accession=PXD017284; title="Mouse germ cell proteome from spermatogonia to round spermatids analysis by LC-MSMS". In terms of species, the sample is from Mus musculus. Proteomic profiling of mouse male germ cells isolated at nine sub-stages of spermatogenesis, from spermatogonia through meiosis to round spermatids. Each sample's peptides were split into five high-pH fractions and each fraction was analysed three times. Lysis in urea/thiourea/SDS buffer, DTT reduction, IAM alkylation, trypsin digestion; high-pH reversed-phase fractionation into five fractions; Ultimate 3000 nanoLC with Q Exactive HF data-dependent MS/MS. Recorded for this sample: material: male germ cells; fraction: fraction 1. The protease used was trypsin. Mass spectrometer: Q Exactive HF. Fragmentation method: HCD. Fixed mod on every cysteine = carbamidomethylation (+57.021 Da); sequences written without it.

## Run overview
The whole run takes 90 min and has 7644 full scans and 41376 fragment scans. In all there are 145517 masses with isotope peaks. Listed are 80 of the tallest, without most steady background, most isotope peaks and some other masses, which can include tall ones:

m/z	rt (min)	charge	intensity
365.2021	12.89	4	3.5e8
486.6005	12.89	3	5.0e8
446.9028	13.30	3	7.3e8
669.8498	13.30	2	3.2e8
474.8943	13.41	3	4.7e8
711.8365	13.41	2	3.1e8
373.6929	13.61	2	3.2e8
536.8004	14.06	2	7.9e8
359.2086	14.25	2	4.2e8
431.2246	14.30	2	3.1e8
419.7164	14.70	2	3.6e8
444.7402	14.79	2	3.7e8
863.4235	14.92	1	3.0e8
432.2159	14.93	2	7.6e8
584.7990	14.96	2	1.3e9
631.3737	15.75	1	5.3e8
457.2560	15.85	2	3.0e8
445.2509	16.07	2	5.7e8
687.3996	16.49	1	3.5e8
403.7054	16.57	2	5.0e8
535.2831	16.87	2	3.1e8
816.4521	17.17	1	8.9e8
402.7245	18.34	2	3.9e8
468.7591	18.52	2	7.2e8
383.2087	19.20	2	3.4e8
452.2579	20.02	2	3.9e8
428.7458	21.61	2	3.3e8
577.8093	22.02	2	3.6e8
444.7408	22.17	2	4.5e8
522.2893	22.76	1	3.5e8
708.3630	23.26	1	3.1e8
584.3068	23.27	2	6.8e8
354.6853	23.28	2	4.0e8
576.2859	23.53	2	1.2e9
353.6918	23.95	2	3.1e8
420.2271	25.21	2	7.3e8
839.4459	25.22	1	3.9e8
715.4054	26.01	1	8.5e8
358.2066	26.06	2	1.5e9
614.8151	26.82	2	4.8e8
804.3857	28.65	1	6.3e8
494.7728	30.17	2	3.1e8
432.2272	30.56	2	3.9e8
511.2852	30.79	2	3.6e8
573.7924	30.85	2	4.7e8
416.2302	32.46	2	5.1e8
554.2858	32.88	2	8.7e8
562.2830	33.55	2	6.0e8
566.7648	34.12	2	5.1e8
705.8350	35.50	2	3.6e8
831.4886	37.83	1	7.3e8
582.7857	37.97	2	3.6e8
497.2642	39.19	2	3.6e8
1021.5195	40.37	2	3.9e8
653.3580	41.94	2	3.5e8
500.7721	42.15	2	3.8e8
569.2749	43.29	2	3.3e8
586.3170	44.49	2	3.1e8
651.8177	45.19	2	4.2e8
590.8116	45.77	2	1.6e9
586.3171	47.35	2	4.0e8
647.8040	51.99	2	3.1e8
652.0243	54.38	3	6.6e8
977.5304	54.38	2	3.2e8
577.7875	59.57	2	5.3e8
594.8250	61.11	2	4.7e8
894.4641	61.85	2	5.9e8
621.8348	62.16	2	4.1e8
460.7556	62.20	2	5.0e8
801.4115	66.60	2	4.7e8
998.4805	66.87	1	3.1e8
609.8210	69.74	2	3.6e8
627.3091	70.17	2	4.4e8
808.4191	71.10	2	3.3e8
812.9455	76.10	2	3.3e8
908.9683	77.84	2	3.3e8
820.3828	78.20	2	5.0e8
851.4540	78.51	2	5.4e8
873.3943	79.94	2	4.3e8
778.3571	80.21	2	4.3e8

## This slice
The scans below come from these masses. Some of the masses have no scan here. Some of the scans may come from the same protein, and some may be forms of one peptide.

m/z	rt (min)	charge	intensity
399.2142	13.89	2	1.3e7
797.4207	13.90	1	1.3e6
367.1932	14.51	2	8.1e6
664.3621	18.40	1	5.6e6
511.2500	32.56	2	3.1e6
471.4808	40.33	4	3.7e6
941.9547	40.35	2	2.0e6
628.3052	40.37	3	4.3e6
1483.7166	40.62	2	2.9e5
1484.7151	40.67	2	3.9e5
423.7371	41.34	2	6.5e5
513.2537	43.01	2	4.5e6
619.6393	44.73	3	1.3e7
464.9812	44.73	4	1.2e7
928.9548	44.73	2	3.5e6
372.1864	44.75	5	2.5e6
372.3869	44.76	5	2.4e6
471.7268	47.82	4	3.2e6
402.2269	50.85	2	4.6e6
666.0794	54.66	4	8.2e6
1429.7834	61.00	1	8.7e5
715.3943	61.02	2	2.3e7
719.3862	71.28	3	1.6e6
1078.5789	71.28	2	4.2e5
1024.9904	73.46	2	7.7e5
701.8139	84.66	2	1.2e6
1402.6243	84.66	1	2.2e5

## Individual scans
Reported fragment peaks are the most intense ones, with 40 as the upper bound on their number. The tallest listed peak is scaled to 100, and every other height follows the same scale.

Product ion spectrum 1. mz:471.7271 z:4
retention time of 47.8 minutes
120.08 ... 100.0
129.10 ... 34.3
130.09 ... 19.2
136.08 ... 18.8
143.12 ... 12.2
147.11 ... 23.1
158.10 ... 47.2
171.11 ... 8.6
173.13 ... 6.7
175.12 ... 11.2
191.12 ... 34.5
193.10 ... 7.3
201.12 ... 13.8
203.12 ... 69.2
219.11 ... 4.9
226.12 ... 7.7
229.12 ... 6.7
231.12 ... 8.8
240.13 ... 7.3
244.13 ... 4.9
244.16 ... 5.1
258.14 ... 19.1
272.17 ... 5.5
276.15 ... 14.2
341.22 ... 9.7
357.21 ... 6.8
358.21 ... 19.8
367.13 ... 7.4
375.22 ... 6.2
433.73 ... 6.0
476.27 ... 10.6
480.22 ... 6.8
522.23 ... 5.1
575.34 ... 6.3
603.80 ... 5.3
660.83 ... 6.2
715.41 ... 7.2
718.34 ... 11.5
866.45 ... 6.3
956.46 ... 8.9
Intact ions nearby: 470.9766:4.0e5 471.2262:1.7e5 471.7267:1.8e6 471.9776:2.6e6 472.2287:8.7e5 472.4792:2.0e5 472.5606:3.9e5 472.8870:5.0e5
Ion assignments:
m/z 147.11: y(1) +K
m/z 276.15: y(2) +E
m/z 375.22: y(3) +V
m/z 476.27: y(4) +T
m/z 575.34: y(5) +V
m/z 956.46: y(8) +DHE
m/z 603.80: y(10) 2+ +HI
m/z 660.83: y(11) 2+ +N
m/z 718.34: y(12) 2+ +N(+0.98)
m/z 231.12: b(2) +MV
m/z 522.23: b(9) 2+
m/z 129.10: y(1)-H2O
m/z 130.09: y(1)-NH3
m/z 258.14: y(2)-H2O
m/z 357.21: y(3)-H2O
m/z 203.12: a(2)
m/z 143.12: VA-CO internal
m/z 171.11: VA internal
m/z 173.13: VT-CO internal
m/z 191.12: AF-CO internal
m/z 201.12: VT internal
m/z 219.11: AF internal
m/z 229.12: ID internal
m/z 367.13: N(+0.98)NH internal
m/z 480.22: N(+0.98)NHI internal
m/z 120.08: imm(F)
Ranked matches:
1) MVAFN(+0.98)NHIDHEVTVEK (prob. 0.80)
2) MVAFNN(+0.98)HIDHEVTVEK (prob. 0.15)
These differ only in where the modification sits.

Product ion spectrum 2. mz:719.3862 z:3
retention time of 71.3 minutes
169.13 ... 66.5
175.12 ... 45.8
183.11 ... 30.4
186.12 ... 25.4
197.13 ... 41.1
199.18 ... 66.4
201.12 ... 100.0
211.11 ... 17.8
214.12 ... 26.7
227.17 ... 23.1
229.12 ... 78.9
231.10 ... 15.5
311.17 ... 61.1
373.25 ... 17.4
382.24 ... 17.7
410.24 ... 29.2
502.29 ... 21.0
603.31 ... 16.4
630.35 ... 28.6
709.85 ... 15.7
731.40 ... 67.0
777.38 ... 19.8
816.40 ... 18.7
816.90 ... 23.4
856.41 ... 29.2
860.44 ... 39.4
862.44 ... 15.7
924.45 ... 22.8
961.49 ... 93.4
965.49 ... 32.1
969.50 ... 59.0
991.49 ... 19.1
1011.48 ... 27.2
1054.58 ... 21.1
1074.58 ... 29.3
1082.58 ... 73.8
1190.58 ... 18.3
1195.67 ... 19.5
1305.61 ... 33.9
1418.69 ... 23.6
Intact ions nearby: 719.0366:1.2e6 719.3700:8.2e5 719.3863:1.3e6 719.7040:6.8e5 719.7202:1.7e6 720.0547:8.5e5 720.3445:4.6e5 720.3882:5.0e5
Ion assignments:
m/z 175.12: y(1) +R
m/z 373.25: y(3) +VV
m/z 502.29: y(4) +E
m/z 630.35: y(5) +Q
m/z 731.40: y(6) +T
m/z 860.44: y(7) +E
m/z 961.49: y(8) +T
m/z 1074.58: y(9) +I
m/z 965.49: y(16) 2+
m/z 227.17: b(2) +LL
m/z 856.41: b(7)
m/z 969.50: b(8) +L
m/z 1082.58: b(9) +L
m/z 1195.67: b(10) +I
m/z 199.18: a(2)
m/z 1054.58: a(9)
m/z 201.12: LD-CO internal
m/z 229.12: LD internal
m/z 231.10: TE internal
Ranked matches:
1) LLDDNRELLITETQEVVR (prob. 0.99)

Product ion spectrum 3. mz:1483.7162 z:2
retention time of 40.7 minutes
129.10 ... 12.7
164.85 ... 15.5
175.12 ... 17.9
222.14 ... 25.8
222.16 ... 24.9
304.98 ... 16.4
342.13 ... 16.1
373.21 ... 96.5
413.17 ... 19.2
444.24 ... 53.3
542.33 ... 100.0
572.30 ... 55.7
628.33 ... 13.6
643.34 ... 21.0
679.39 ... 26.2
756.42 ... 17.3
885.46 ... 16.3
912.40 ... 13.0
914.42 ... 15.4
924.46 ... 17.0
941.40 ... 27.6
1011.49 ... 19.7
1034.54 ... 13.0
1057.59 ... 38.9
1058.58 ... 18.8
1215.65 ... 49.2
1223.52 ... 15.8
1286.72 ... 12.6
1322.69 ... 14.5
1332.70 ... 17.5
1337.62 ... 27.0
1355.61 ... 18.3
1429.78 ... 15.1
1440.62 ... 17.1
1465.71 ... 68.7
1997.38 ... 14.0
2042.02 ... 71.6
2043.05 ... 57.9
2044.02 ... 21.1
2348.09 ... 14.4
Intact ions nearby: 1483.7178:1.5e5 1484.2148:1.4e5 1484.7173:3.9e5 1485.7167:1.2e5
Ion assignments:
m/z 373.21: y(3) +PEK
m/z 444.24: y(4) +A
m/z 572.30: y(6) +GA
m/z 643.34: y(7) +A
m/z 756.42: y(8) +L
m/z 885.46: y(9) +E
m/z 912.40: b(8)
m/z 129.10: y(1)-H2O
m/z 1337.62: b(27)-NH3 2+
Ranked matches:
1) KEHATCGQTGVDNVQSAQAVELAGAAPEK (prob. 0.90)

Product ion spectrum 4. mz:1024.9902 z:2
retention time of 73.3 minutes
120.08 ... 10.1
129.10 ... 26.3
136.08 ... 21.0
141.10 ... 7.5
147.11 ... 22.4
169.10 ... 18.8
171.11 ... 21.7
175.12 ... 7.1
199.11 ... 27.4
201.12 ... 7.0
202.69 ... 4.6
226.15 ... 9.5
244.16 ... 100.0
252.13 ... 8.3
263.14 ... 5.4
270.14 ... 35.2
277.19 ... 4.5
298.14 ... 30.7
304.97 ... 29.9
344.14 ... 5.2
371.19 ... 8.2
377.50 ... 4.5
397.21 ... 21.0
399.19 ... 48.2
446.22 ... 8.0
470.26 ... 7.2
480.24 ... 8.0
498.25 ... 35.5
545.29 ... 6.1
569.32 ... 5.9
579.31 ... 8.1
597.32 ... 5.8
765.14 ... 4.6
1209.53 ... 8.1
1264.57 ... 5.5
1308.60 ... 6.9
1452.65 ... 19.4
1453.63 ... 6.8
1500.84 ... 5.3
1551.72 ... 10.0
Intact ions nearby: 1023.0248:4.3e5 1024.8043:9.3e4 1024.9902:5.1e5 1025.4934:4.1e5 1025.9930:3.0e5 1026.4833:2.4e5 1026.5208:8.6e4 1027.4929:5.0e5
Ion assignments:
m/z 147.11: y(1) +K
m/z 298.14: y(2) +E(+21.98)
m/z 397.21: y(3) +V
m/z 498.25: y(4) +T
m/z 597.32: y(5) +V
m/z 1452.65: b(12)
m/z 1551.72: b(13) +V
m/z 129.10: y(1)-H2O
m/z 480.24: y(4)-H2O
m/z 579.31: y(5)-H2O
m/z 120.08: imm(F)
Ranked matches:
1) KM(+15.99)VAFNNHIDHEVTVEK with a sodium ion in place of a proton (+21.982 Da) (unlocalised) (prob. 0.40)

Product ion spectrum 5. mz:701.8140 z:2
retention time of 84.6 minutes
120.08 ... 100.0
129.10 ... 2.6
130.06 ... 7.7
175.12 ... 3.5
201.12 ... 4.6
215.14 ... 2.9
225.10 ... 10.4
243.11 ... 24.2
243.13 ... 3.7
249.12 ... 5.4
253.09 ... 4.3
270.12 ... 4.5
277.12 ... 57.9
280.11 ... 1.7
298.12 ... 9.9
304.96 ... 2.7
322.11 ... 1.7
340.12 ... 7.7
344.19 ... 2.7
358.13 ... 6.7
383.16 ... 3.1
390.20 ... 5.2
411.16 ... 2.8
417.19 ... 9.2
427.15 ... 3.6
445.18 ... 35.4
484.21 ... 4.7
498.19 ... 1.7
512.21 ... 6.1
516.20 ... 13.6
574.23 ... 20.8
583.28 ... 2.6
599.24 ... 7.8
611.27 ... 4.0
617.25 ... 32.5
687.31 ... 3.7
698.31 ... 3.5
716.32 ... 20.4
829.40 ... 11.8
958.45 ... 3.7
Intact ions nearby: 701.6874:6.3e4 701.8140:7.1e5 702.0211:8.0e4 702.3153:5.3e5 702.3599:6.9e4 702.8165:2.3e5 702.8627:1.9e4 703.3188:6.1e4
Ion assignments:
m/z 243.11: y(2) +HS
m/z 358.13: y(3) +D
m/z 516.20: y(5) +AS
m/z 617.25: y(6) +T
m/z 716.32: y(7) +V
m/z 829.40: y(8) +L
m/z 298.12: b(2) +(-17.03)-QW
m/z 445.18: b(3) +F
m/z 574.23: b(4) +E
m/z 687.31: b(5) +L
m/z 225.10: y(2)-H2O
m/z 340.12: y(3)-H2O
m/z 427.15: y(4)-H2O
m/z 498.19: y(5)-H2O
m/z 599.24: y(6)-H2O
m/z 698.31: y(7)-H2O
m/z 280.11: b(2)-H2O
m/z 270.12: a(2)
m/z 417.19: a(3)
m/z 201.12: VT internal
m/z 215.14: EL-CO internal
m/z 243.13: EL internal
m/z 249.12: FE-CO internal
m/z 253.09: DH internal
m/z 277.12: FE internal
m/z 390.20: FEL internal
m/z 411.16: ASDH internal
m/z 120.08: imm(F)
Ranked matches:
1) (-17.03)-QWFELVTASDHS (prob. 0.99)

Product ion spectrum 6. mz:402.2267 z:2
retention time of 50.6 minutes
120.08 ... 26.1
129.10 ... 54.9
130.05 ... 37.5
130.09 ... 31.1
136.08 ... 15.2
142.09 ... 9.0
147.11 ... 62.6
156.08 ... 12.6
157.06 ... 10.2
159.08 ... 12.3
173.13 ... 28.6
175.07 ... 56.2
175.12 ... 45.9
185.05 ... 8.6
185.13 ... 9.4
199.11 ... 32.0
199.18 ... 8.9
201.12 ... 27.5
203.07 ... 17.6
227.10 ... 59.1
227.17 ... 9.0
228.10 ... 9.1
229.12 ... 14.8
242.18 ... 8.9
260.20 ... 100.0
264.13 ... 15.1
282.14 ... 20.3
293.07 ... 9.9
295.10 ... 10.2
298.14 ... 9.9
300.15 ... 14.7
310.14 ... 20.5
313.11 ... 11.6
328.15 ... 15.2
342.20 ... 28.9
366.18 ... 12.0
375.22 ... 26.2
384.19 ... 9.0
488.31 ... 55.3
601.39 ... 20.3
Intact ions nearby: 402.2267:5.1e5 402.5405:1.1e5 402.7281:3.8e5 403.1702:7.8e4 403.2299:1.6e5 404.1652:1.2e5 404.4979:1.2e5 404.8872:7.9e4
Ion assignments:
m/z 147.11: y(1) +K
m/z 260.20: y(2) +L
m/z 375.22: y(3) +D
m/z 488.31: y(4) +I
m/z 601.39: y(5) +L
m/z 203.07: b(2) +DS
m/z 129.10: y(1)-H2O
m/z 130.09: y(1)-NH3
m/z 242.18: y(2)-H2O
m/z 185.05: b(2)-H2O
m/z 298.14: b(3)-H2O
m/z 175.07: a(2)
m/z 342.20: LID internal
Ranked matches:
1) DSLIDLK (prob. 0.50)
2) DSILDIK (prob. 0.50)
Mass alone cannot separate the I and L versions.

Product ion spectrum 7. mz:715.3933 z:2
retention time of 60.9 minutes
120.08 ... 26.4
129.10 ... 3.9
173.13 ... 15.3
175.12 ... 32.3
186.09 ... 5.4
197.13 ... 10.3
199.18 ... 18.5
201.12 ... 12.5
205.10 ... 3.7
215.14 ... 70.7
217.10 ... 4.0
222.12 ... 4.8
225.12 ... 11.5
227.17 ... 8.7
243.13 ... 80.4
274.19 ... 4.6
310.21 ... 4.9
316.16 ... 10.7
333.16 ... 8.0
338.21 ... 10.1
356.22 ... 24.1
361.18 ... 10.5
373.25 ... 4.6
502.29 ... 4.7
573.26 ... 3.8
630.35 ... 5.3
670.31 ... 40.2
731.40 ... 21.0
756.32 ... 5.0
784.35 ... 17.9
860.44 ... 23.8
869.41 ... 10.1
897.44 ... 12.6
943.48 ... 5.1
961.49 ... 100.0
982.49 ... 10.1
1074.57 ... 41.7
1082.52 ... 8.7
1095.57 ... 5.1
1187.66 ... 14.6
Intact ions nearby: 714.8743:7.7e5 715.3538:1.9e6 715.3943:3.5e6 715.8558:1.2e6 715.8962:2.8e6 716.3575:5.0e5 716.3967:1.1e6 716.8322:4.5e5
Compared with scan 2, this peptide measures about 726.36 Da lighter. Recurring here: that scan's y(1), y(3), y(4), y(5), y(6), y(7), y(8) and y(9). Shifted by that mass: that scan's b(8) to 243.13 (b(2) here), b(9) to 356.22 (b(3) here).
Ion assignments:
m/z 175.12: y(1) +R
m/z 274.19: y(2) +V
m/z 373.25: y(3) +V
m/z 502.29: y(4) +E
m/z 630.35: y(5) +Q
m/z 731.40: y(6) +T
m/z 860.44: y(7) +E
m/z 961.49: y(8) +T
m/z 1074.57: y(9) +I
m/z 1187.66: y(10) +L
m/z 243.13: b(2) +EL
m/z 356.22: b(3) +L
m/z 943.48: y(8)-H2O
m/z 225.12: b(2)-H2O
m/z 338.21: b(3)-H2O
m/z 215.14: a(2)
m/z 199.18: LL-CO internal
m/z 227.17: LL internal
Ranked matches:
1) ELLITETQEVVR (prob. 0.99)
Looks chimeric with: SLFGQLNPPDADR, 2+, precursor 715.35. Ions: b(2) 201.12, y(3) 361.18, y(5) 573.26, y(6) 670.31, y(7) 784.35, y(8) 897.44

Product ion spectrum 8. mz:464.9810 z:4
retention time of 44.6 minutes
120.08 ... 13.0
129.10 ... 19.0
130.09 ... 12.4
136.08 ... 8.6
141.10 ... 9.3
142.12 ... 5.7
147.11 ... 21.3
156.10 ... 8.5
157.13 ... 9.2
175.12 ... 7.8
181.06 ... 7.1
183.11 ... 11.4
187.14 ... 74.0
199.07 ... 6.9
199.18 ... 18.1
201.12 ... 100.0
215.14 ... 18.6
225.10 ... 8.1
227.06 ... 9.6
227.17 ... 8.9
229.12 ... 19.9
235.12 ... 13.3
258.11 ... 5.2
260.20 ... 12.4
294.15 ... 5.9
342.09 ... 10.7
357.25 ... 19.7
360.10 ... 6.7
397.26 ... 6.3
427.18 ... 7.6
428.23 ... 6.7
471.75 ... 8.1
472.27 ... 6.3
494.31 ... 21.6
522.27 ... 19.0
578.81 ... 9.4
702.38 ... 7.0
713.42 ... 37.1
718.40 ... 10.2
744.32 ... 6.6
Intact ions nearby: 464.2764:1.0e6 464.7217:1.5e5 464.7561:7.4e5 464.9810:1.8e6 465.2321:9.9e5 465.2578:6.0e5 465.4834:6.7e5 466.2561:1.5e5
Ion assignments:
m/z 147.11: y(1) +K
m/z 260.20: y(2) +I
m/z 397.26: y(3) +H
m/z 494.31: y(4) +P
m/z 718.40: y(6) +SH
m/z 428.23: y(7) 2+ +H
m/z 471.75: y(8) 2+ +S
m/z 522.27: y(9) 2+ +T
m/z 578.81: y(10) 2+ +I
m/z 229.12: b(2) +DL
m/z 129.10: y(1)-H2O
m/z 130.09: y(1)-NH3
m/z 201.12: a(2)
m/z 187.14: IT-CO internal
m/z 199.18: II-CO internal
m/z 215.14: IT internal
m/z 225.10: SH internal
m/z 227.17: II internal
m/z 235.12: HP internal
m/z 342.09: EDD-H2O internal
m/z 360.10: EDD internal
Ranked matches:
1) DLEDDIITSHSHPHIK (prob. 0.99)

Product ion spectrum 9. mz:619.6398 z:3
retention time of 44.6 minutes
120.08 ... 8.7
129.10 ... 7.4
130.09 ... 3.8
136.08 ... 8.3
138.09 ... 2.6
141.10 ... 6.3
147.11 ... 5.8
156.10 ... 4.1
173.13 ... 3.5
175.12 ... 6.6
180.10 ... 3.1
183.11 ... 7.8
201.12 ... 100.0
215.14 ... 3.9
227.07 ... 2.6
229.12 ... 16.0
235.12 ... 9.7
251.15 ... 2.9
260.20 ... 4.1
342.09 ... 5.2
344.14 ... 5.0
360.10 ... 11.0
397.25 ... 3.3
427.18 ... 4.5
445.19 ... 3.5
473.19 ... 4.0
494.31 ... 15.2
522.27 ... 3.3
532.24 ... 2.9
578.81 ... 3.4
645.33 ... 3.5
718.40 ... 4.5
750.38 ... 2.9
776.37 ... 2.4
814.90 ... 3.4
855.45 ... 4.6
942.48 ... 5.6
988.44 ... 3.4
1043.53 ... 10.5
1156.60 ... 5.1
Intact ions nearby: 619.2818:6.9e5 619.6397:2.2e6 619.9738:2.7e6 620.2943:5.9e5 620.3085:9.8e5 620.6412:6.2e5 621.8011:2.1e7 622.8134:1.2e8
The same neutral mass as scan 8, at another charge and at about the same time. The peaks in common include that scan's b(2), y(1), y(2), y(3), y(4), y(6), y(9) 2+ and y(10) 2+.
Ion assignments:
m/z 147.11: y(1) +K
m/z 260.20: y(2) +I
m/z 397.25: y(3) +H
m/z 494.31: y(4) +P
m/z 718.40: y(6) +SH
m/z 855.45: y(7) +H
m/z 942.48: y(8) +S
m/z 1043.53: y(9) +T
m/z 522.27: y(9) 2+
m/z 578.81: y(10) 2+ +I
m/z 750.38: y(13) 2+ +DDI
m/z 814.90: y(14) 2+ +E
m/z 229.12: b(2) +DL
m/z 473.19: b(4) +ED
m/z 129.10: y(1)-H2O
m/z 130.09: y(1)-NH3
m/z 201.12: a(2)
m/z 445.19: a(4)
m/z 215.14: IT internal
m/z 235.12: HP internal
m/z 251.15: HI internal
m/z 342.09: EDD-H2O internal
m/z 344.14: DDI internal
m/z 360.10: EDD internal
Ranked matches:
1) DLEDDIITSHSHPHIK (prob. 0.99)

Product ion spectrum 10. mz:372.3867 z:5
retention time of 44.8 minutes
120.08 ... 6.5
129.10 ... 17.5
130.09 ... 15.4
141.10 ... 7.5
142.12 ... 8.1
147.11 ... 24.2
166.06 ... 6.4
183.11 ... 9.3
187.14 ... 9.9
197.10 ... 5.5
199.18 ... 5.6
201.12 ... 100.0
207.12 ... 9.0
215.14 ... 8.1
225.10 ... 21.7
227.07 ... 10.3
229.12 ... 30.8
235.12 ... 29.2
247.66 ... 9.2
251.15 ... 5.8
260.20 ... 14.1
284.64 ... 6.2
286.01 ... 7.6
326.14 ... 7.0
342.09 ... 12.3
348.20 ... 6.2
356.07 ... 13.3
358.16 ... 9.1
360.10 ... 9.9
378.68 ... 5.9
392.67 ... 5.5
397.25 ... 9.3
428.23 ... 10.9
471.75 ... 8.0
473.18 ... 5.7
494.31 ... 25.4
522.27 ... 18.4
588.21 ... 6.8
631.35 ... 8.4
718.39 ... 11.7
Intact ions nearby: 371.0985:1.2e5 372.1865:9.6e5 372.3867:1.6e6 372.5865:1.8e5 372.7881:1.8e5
Ion assignments:
m/z 147.11: y(1) +K
m/z 260.20: y(2) +I
m/z 397.25: y(3) +H
m/z 494.31: y(4) +P
m/z 247.66: y(4) 2+
m/z 718.39: y(6) +SH
m/z 428.23: y(7) 2+ +H
m/z 471.75: y(8) 2+ +S
m/z 522.27: y(9) 2+ +T
m/z 229.12: b(2) +DL
m/z 358.16: b(3) +E
m/z 473.18: b(4) +D
m/z 588.21: b(5) +D
m/z 129.10: y(1)-H2O
m/z 130.09: y(1)-NH3
m/z 201.12: a(2)
m/z 187.14: IT-CO internal
m/z 197.10: SH-CO internal
m/z 207.12: HP-CO internal
m/z 215.14: IT internal
m/z 225.10: SH internal
m/z 235.12: HP internal
m/z 251.15: HI internal
m/z 342.09: EDD-H2O internal
m/z 348.20: PHI internal
m/z 360.10: EDD internal
Ranked matches:
1) DLEDDIITSHSHPHIK at M+1 (prob. 0.99)

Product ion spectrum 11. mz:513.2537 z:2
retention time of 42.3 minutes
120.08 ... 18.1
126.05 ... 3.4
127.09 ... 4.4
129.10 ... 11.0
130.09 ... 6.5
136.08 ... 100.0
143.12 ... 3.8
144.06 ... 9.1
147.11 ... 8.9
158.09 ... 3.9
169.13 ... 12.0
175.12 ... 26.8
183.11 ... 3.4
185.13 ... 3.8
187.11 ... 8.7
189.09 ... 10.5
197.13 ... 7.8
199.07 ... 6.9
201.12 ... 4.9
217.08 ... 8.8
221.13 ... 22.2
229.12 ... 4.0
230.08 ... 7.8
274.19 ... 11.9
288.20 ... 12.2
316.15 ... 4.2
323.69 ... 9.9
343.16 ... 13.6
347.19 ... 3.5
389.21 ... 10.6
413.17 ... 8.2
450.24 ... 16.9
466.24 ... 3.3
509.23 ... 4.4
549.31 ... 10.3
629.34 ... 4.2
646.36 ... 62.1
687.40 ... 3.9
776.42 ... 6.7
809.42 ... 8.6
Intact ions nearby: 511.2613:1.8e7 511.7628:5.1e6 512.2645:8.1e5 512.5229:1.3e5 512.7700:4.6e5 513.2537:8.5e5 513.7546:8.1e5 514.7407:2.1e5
Ion assignments:
m/z 175.12: y(1) +R
m/z 450.24: y(3) +FQ
m/z 549.31: y(4) +V
m/z 646.36: y(5) +P
m/z 323.69: y(5) 2+
m/z 809.42: y(6) +Y
m/z 217.08: b(2) +DT
m/z 158.09: y(1)-NH3
m/z 629.34: y(5)-NH3
m/z 199.07: b(2)-H2O
m/z 189.09: a(2)
m/z 169.13: PV-CO internal
m/z 197.13: PV internal
m/z 120.08: imm(F)
m/z 136.08: imm(Y)
Ranked matches:
1) DTYPVFQR (prob. 0.99)

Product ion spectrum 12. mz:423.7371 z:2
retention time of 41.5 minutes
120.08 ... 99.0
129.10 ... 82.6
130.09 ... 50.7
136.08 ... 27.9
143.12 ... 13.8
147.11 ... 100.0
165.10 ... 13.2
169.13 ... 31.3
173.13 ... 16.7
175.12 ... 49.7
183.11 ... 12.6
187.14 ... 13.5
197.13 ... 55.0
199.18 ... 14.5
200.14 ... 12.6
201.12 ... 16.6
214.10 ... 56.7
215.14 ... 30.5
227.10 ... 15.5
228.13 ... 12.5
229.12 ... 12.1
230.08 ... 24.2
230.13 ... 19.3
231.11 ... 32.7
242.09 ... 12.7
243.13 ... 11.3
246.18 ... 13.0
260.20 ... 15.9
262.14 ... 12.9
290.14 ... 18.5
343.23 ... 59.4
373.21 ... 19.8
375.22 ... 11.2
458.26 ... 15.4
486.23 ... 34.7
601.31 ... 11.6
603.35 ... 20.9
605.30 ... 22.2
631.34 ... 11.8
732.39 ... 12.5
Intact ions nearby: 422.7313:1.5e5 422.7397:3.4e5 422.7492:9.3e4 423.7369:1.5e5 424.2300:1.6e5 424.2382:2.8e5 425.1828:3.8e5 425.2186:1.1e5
Ion assignments:
m/z 147.11: y(1) +K
m/z 246.18: y(2) +V
m/z 343.23: y(3) +P
m/z 458.26: y(4) +D
m/z 129.10: y(1)-H2O
m/z 130.09: y(1)-NH3
m/z 486.23: b(4)-H2O
m/z 120.08: imm(F)
Ranked matches:
1) QFLDPVK (prob. 0.95)

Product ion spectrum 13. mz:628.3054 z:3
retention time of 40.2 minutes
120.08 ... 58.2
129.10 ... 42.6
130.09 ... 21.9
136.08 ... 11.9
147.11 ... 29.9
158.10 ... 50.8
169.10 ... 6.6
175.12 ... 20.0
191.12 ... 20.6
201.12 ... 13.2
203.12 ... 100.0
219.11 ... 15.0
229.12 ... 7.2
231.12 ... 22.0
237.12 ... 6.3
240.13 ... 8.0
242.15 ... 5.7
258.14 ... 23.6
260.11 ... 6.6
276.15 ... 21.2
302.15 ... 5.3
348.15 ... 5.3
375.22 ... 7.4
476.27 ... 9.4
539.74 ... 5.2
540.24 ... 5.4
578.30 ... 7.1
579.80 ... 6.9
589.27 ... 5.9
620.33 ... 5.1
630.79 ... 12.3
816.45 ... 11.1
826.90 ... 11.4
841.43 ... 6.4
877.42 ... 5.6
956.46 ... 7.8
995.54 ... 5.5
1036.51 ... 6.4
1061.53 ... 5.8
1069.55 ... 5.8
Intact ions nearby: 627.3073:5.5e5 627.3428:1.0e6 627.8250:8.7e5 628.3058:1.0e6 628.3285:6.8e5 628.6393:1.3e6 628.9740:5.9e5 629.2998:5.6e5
Ion assignments:
m/z 147.11: y(1) +K
m/z 276.15: y(2) +E
m/z 375.22: y(3) +V
m/z 476.27: y(4) +T
m/z 841.43: y(7) +HEV
m/z 956.46: y(8) +D
m/z 1069.55: y(9) +I
m/z 826.90: y(14) 2+
m/z 231.12: b(2) +MV
m/z 302.15: b(3) +A
m/z 129.10: y(1)-H2O
m/z 130.09: y(1)-NH3
m/z 258.14: y(2)-H2O
m/z 203.12: a(2)
m/z 191.12: AF-CO internal
m/z 201.12: VT internal
m/z 219.11: AF internal
m/z 229.12: ID internal
m/z 120.08: imm(F)
Ranked matches:
1) MVAFNNHIDHEVTVEK (prob. 0.99)

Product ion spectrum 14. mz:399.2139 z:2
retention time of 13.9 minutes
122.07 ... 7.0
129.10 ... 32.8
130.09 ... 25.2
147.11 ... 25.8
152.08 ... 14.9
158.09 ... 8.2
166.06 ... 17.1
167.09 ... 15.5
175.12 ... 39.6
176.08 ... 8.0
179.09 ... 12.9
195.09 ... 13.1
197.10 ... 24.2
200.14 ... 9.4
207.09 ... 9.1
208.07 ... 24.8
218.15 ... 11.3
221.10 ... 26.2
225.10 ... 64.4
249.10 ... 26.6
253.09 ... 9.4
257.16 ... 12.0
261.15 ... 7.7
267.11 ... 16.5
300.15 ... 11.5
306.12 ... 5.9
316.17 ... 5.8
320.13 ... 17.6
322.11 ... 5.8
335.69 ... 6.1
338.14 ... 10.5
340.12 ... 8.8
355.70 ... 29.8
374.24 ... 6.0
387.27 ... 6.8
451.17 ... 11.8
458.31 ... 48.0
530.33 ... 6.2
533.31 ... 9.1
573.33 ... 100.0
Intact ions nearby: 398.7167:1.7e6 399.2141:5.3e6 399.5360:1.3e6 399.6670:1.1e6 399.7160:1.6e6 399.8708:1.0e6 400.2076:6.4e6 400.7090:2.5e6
Ion assignments:
m/z 175.12: y(1) +R
m/z 387.27: y(3) +LV
m/z 458.31: y(4) +A
m/z 573.33: y(5) +D
m/z 355.70: y(6) 2+ +H
m/z 225.10: b(2) +SH
m/z 340.12: b(3) +D
m/z 158.09: y(1)-NH3
m/z 257.16: y(2)-NH3
m/z 207.09: b(2)-H2O
m/z 322.11: b(3)-H2O
m/z 197.10: a(2)
m/z 253.09: HD internal
m/z 300.15: DAL internal
Ranked matches:
1) SHDALVR (prob. 0.99)

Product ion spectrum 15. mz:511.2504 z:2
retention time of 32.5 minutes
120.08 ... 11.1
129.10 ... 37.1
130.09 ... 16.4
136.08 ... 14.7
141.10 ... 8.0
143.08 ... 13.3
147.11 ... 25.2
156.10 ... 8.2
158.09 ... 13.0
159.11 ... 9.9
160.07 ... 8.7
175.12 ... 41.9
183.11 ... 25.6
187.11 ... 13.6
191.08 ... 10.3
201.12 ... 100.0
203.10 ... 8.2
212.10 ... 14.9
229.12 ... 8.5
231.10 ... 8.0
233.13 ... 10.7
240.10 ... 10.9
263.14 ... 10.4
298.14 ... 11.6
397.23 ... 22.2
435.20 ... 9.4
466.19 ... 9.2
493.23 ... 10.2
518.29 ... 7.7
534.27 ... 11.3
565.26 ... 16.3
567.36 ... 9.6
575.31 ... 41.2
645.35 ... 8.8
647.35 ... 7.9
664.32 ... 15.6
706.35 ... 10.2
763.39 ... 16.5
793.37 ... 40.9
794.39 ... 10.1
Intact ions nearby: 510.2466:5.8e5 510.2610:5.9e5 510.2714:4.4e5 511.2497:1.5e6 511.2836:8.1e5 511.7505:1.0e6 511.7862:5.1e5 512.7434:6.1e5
Ion assignments:
m/z 175.12: y(1) +R
m/z 518.29: y(4) +TIE
m/z 575.31: y(5) +G
m/z 706.35: y(6) +M
m/z 793.37: y(7) +S
m/z 229.12: b(2) +EV
m/z 158.09: y(1)-NH3
m/z 298.14: b(3)-H2O
m/z 201.12: a(2)
m/z 159.11: VS-CO internal
m/z 187.11: VS internal
Ranked matches:
1) EVSMGTIER (prob. 0.99)

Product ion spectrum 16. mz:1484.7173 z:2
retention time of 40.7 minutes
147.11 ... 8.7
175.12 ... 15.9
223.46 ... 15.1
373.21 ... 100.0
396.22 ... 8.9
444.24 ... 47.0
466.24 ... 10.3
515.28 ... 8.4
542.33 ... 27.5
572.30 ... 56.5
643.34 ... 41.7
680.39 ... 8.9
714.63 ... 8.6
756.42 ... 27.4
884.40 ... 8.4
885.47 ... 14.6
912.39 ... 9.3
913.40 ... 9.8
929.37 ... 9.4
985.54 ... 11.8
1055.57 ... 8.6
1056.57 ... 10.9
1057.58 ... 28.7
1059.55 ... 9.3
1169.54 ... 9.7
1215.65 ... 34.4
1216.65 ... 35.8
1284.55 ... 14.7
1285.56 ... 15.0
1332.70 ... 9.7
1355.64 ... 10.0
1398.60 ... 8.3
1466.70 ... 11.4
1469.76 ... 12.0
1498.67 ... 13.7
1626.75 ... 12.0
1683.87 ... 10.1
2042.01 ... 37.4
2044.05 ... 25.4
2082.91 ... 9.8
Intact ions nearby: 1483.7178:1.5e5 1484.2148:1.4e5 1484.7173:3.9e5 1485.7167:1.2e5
Ion assignments:
m/z 147.11: y(1) +K
m/z 373.21: y(3) +PE
m/z 444.24: y(4) +A
m/z 515.28: y(5) +A
m/z 572.30: y(6) +G
m/z 643.34: y(7) +A
m/z 756.42: y(8) +L
m/z 885.47: y(9) +E
m/z 1055.57: y(11) +AV
m/z 1469.76: y(15)
m/z 466.24: b(4)
m/z 912.39: b(8)
m/z 1169.54: b(11) +TGV
m/z 1284.55: b(12) +D
m/z 1398.60: b(13) +N
m/z 884.40: a(8)
m/z 913.40: b(8) isotope
m/z 1285.56: b(12) isotope
Ranked matches:
1) KEHATCGQTGVDNVQSAQAVELAGAAPEK at M+2 (prob. 0.90)
2) KEHATCGQTGVDN(+0.98)VQSAQAVELAGAAPEK at M+1 (prob. 0.05)
The extra dalton could be deamidation or an isotope peak.

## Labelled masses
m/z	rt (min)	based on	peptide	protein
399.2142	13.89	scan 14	SHDALVR	Mdn1
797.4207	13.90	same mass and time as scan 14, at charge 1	SHDALVR	Mdn1
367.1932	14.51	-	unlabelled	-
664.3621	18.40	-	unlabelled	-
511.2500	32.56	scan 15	EVSMGTIER	Mdn1
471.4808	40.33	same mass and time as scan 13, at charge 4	MVAFNNHIDHEVTVEK	Mdn1
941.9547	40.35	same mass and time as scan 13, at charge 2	MVAFNNHIDHEVTVEK	Mdn1
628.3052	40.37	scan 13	MVAFNNHIDHEVTVEK	Mdn1
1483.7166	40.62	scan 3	KEHATCGQTGVDNVQSAQAVELAGAAPEK	Mdn1
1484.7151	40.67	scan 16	KEHATCGQTGVDNVQSAQAVELAGAAPEK at M+2	Mdn1
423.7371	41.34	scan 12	QFLDPVK	Mdn1
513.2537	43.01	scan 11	DTYPVFQR	Mdn1
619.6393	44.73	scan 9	DLEDDIITSHSHPHIK	Mdn1
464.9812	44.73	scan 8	DLEDDIITSHSHPHIK	Mdn1
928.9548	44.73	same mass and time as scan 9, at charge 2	DLEDDIITSHSHPHIK	Mdn1
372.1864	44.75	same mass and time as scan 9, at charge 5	DLEDDIITSHSHPHIK	Mdn1
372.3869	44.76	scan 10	DLEDDIITSHSHPHIK at M+1	Mdn1
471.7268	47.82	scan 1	MVAFN(+0.98)NHIDHEVTVEK (site uncertain)	Mdn1
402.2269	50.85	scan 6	DSLIDLK (I or L uncertain)	Mdn1
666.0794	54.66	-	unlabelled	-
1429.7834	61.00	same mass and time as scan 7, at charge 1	ELLITETQEVVR	Mdn1
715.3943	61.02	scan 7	ELLITETQEVVR	Mdn1
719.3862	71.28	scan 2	LLDDNRELLITETQEVVR	Mdn1
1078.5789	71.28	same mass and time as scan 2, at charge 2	LLDDNRELLITETQEVVR	Mdn1
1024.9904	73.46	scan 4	KM(+15.99)VAFNNHIDHEVTVEK, carrying a sodium ion in place of a proton (+21.982 Da) at an undetermined site (only a guess)	Mdn1, if the peptide is right
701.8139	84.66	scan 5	(-17.03)-QWFELVTASDHS	Mdn1
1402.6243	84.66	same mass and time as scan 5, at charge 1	(-17.03)-QWFELVTASDHS	Mdn1

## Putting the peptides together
- Scans 1, 2, 3, 5, 6, 7, 8, 9, 10, 11, 12, 13, 14, 15 and 16: 11 peptides of Midasin (Mdn1, A2ANY6). These scans cover residues 118-125, 178-184, 1163-1180, 1915-1930, 3271-3286, 3913-3919, 4207-4215, 5025-5053, 5528-5534 and 5578-5589 of its 5589 residues. Scan 4 may belong here too.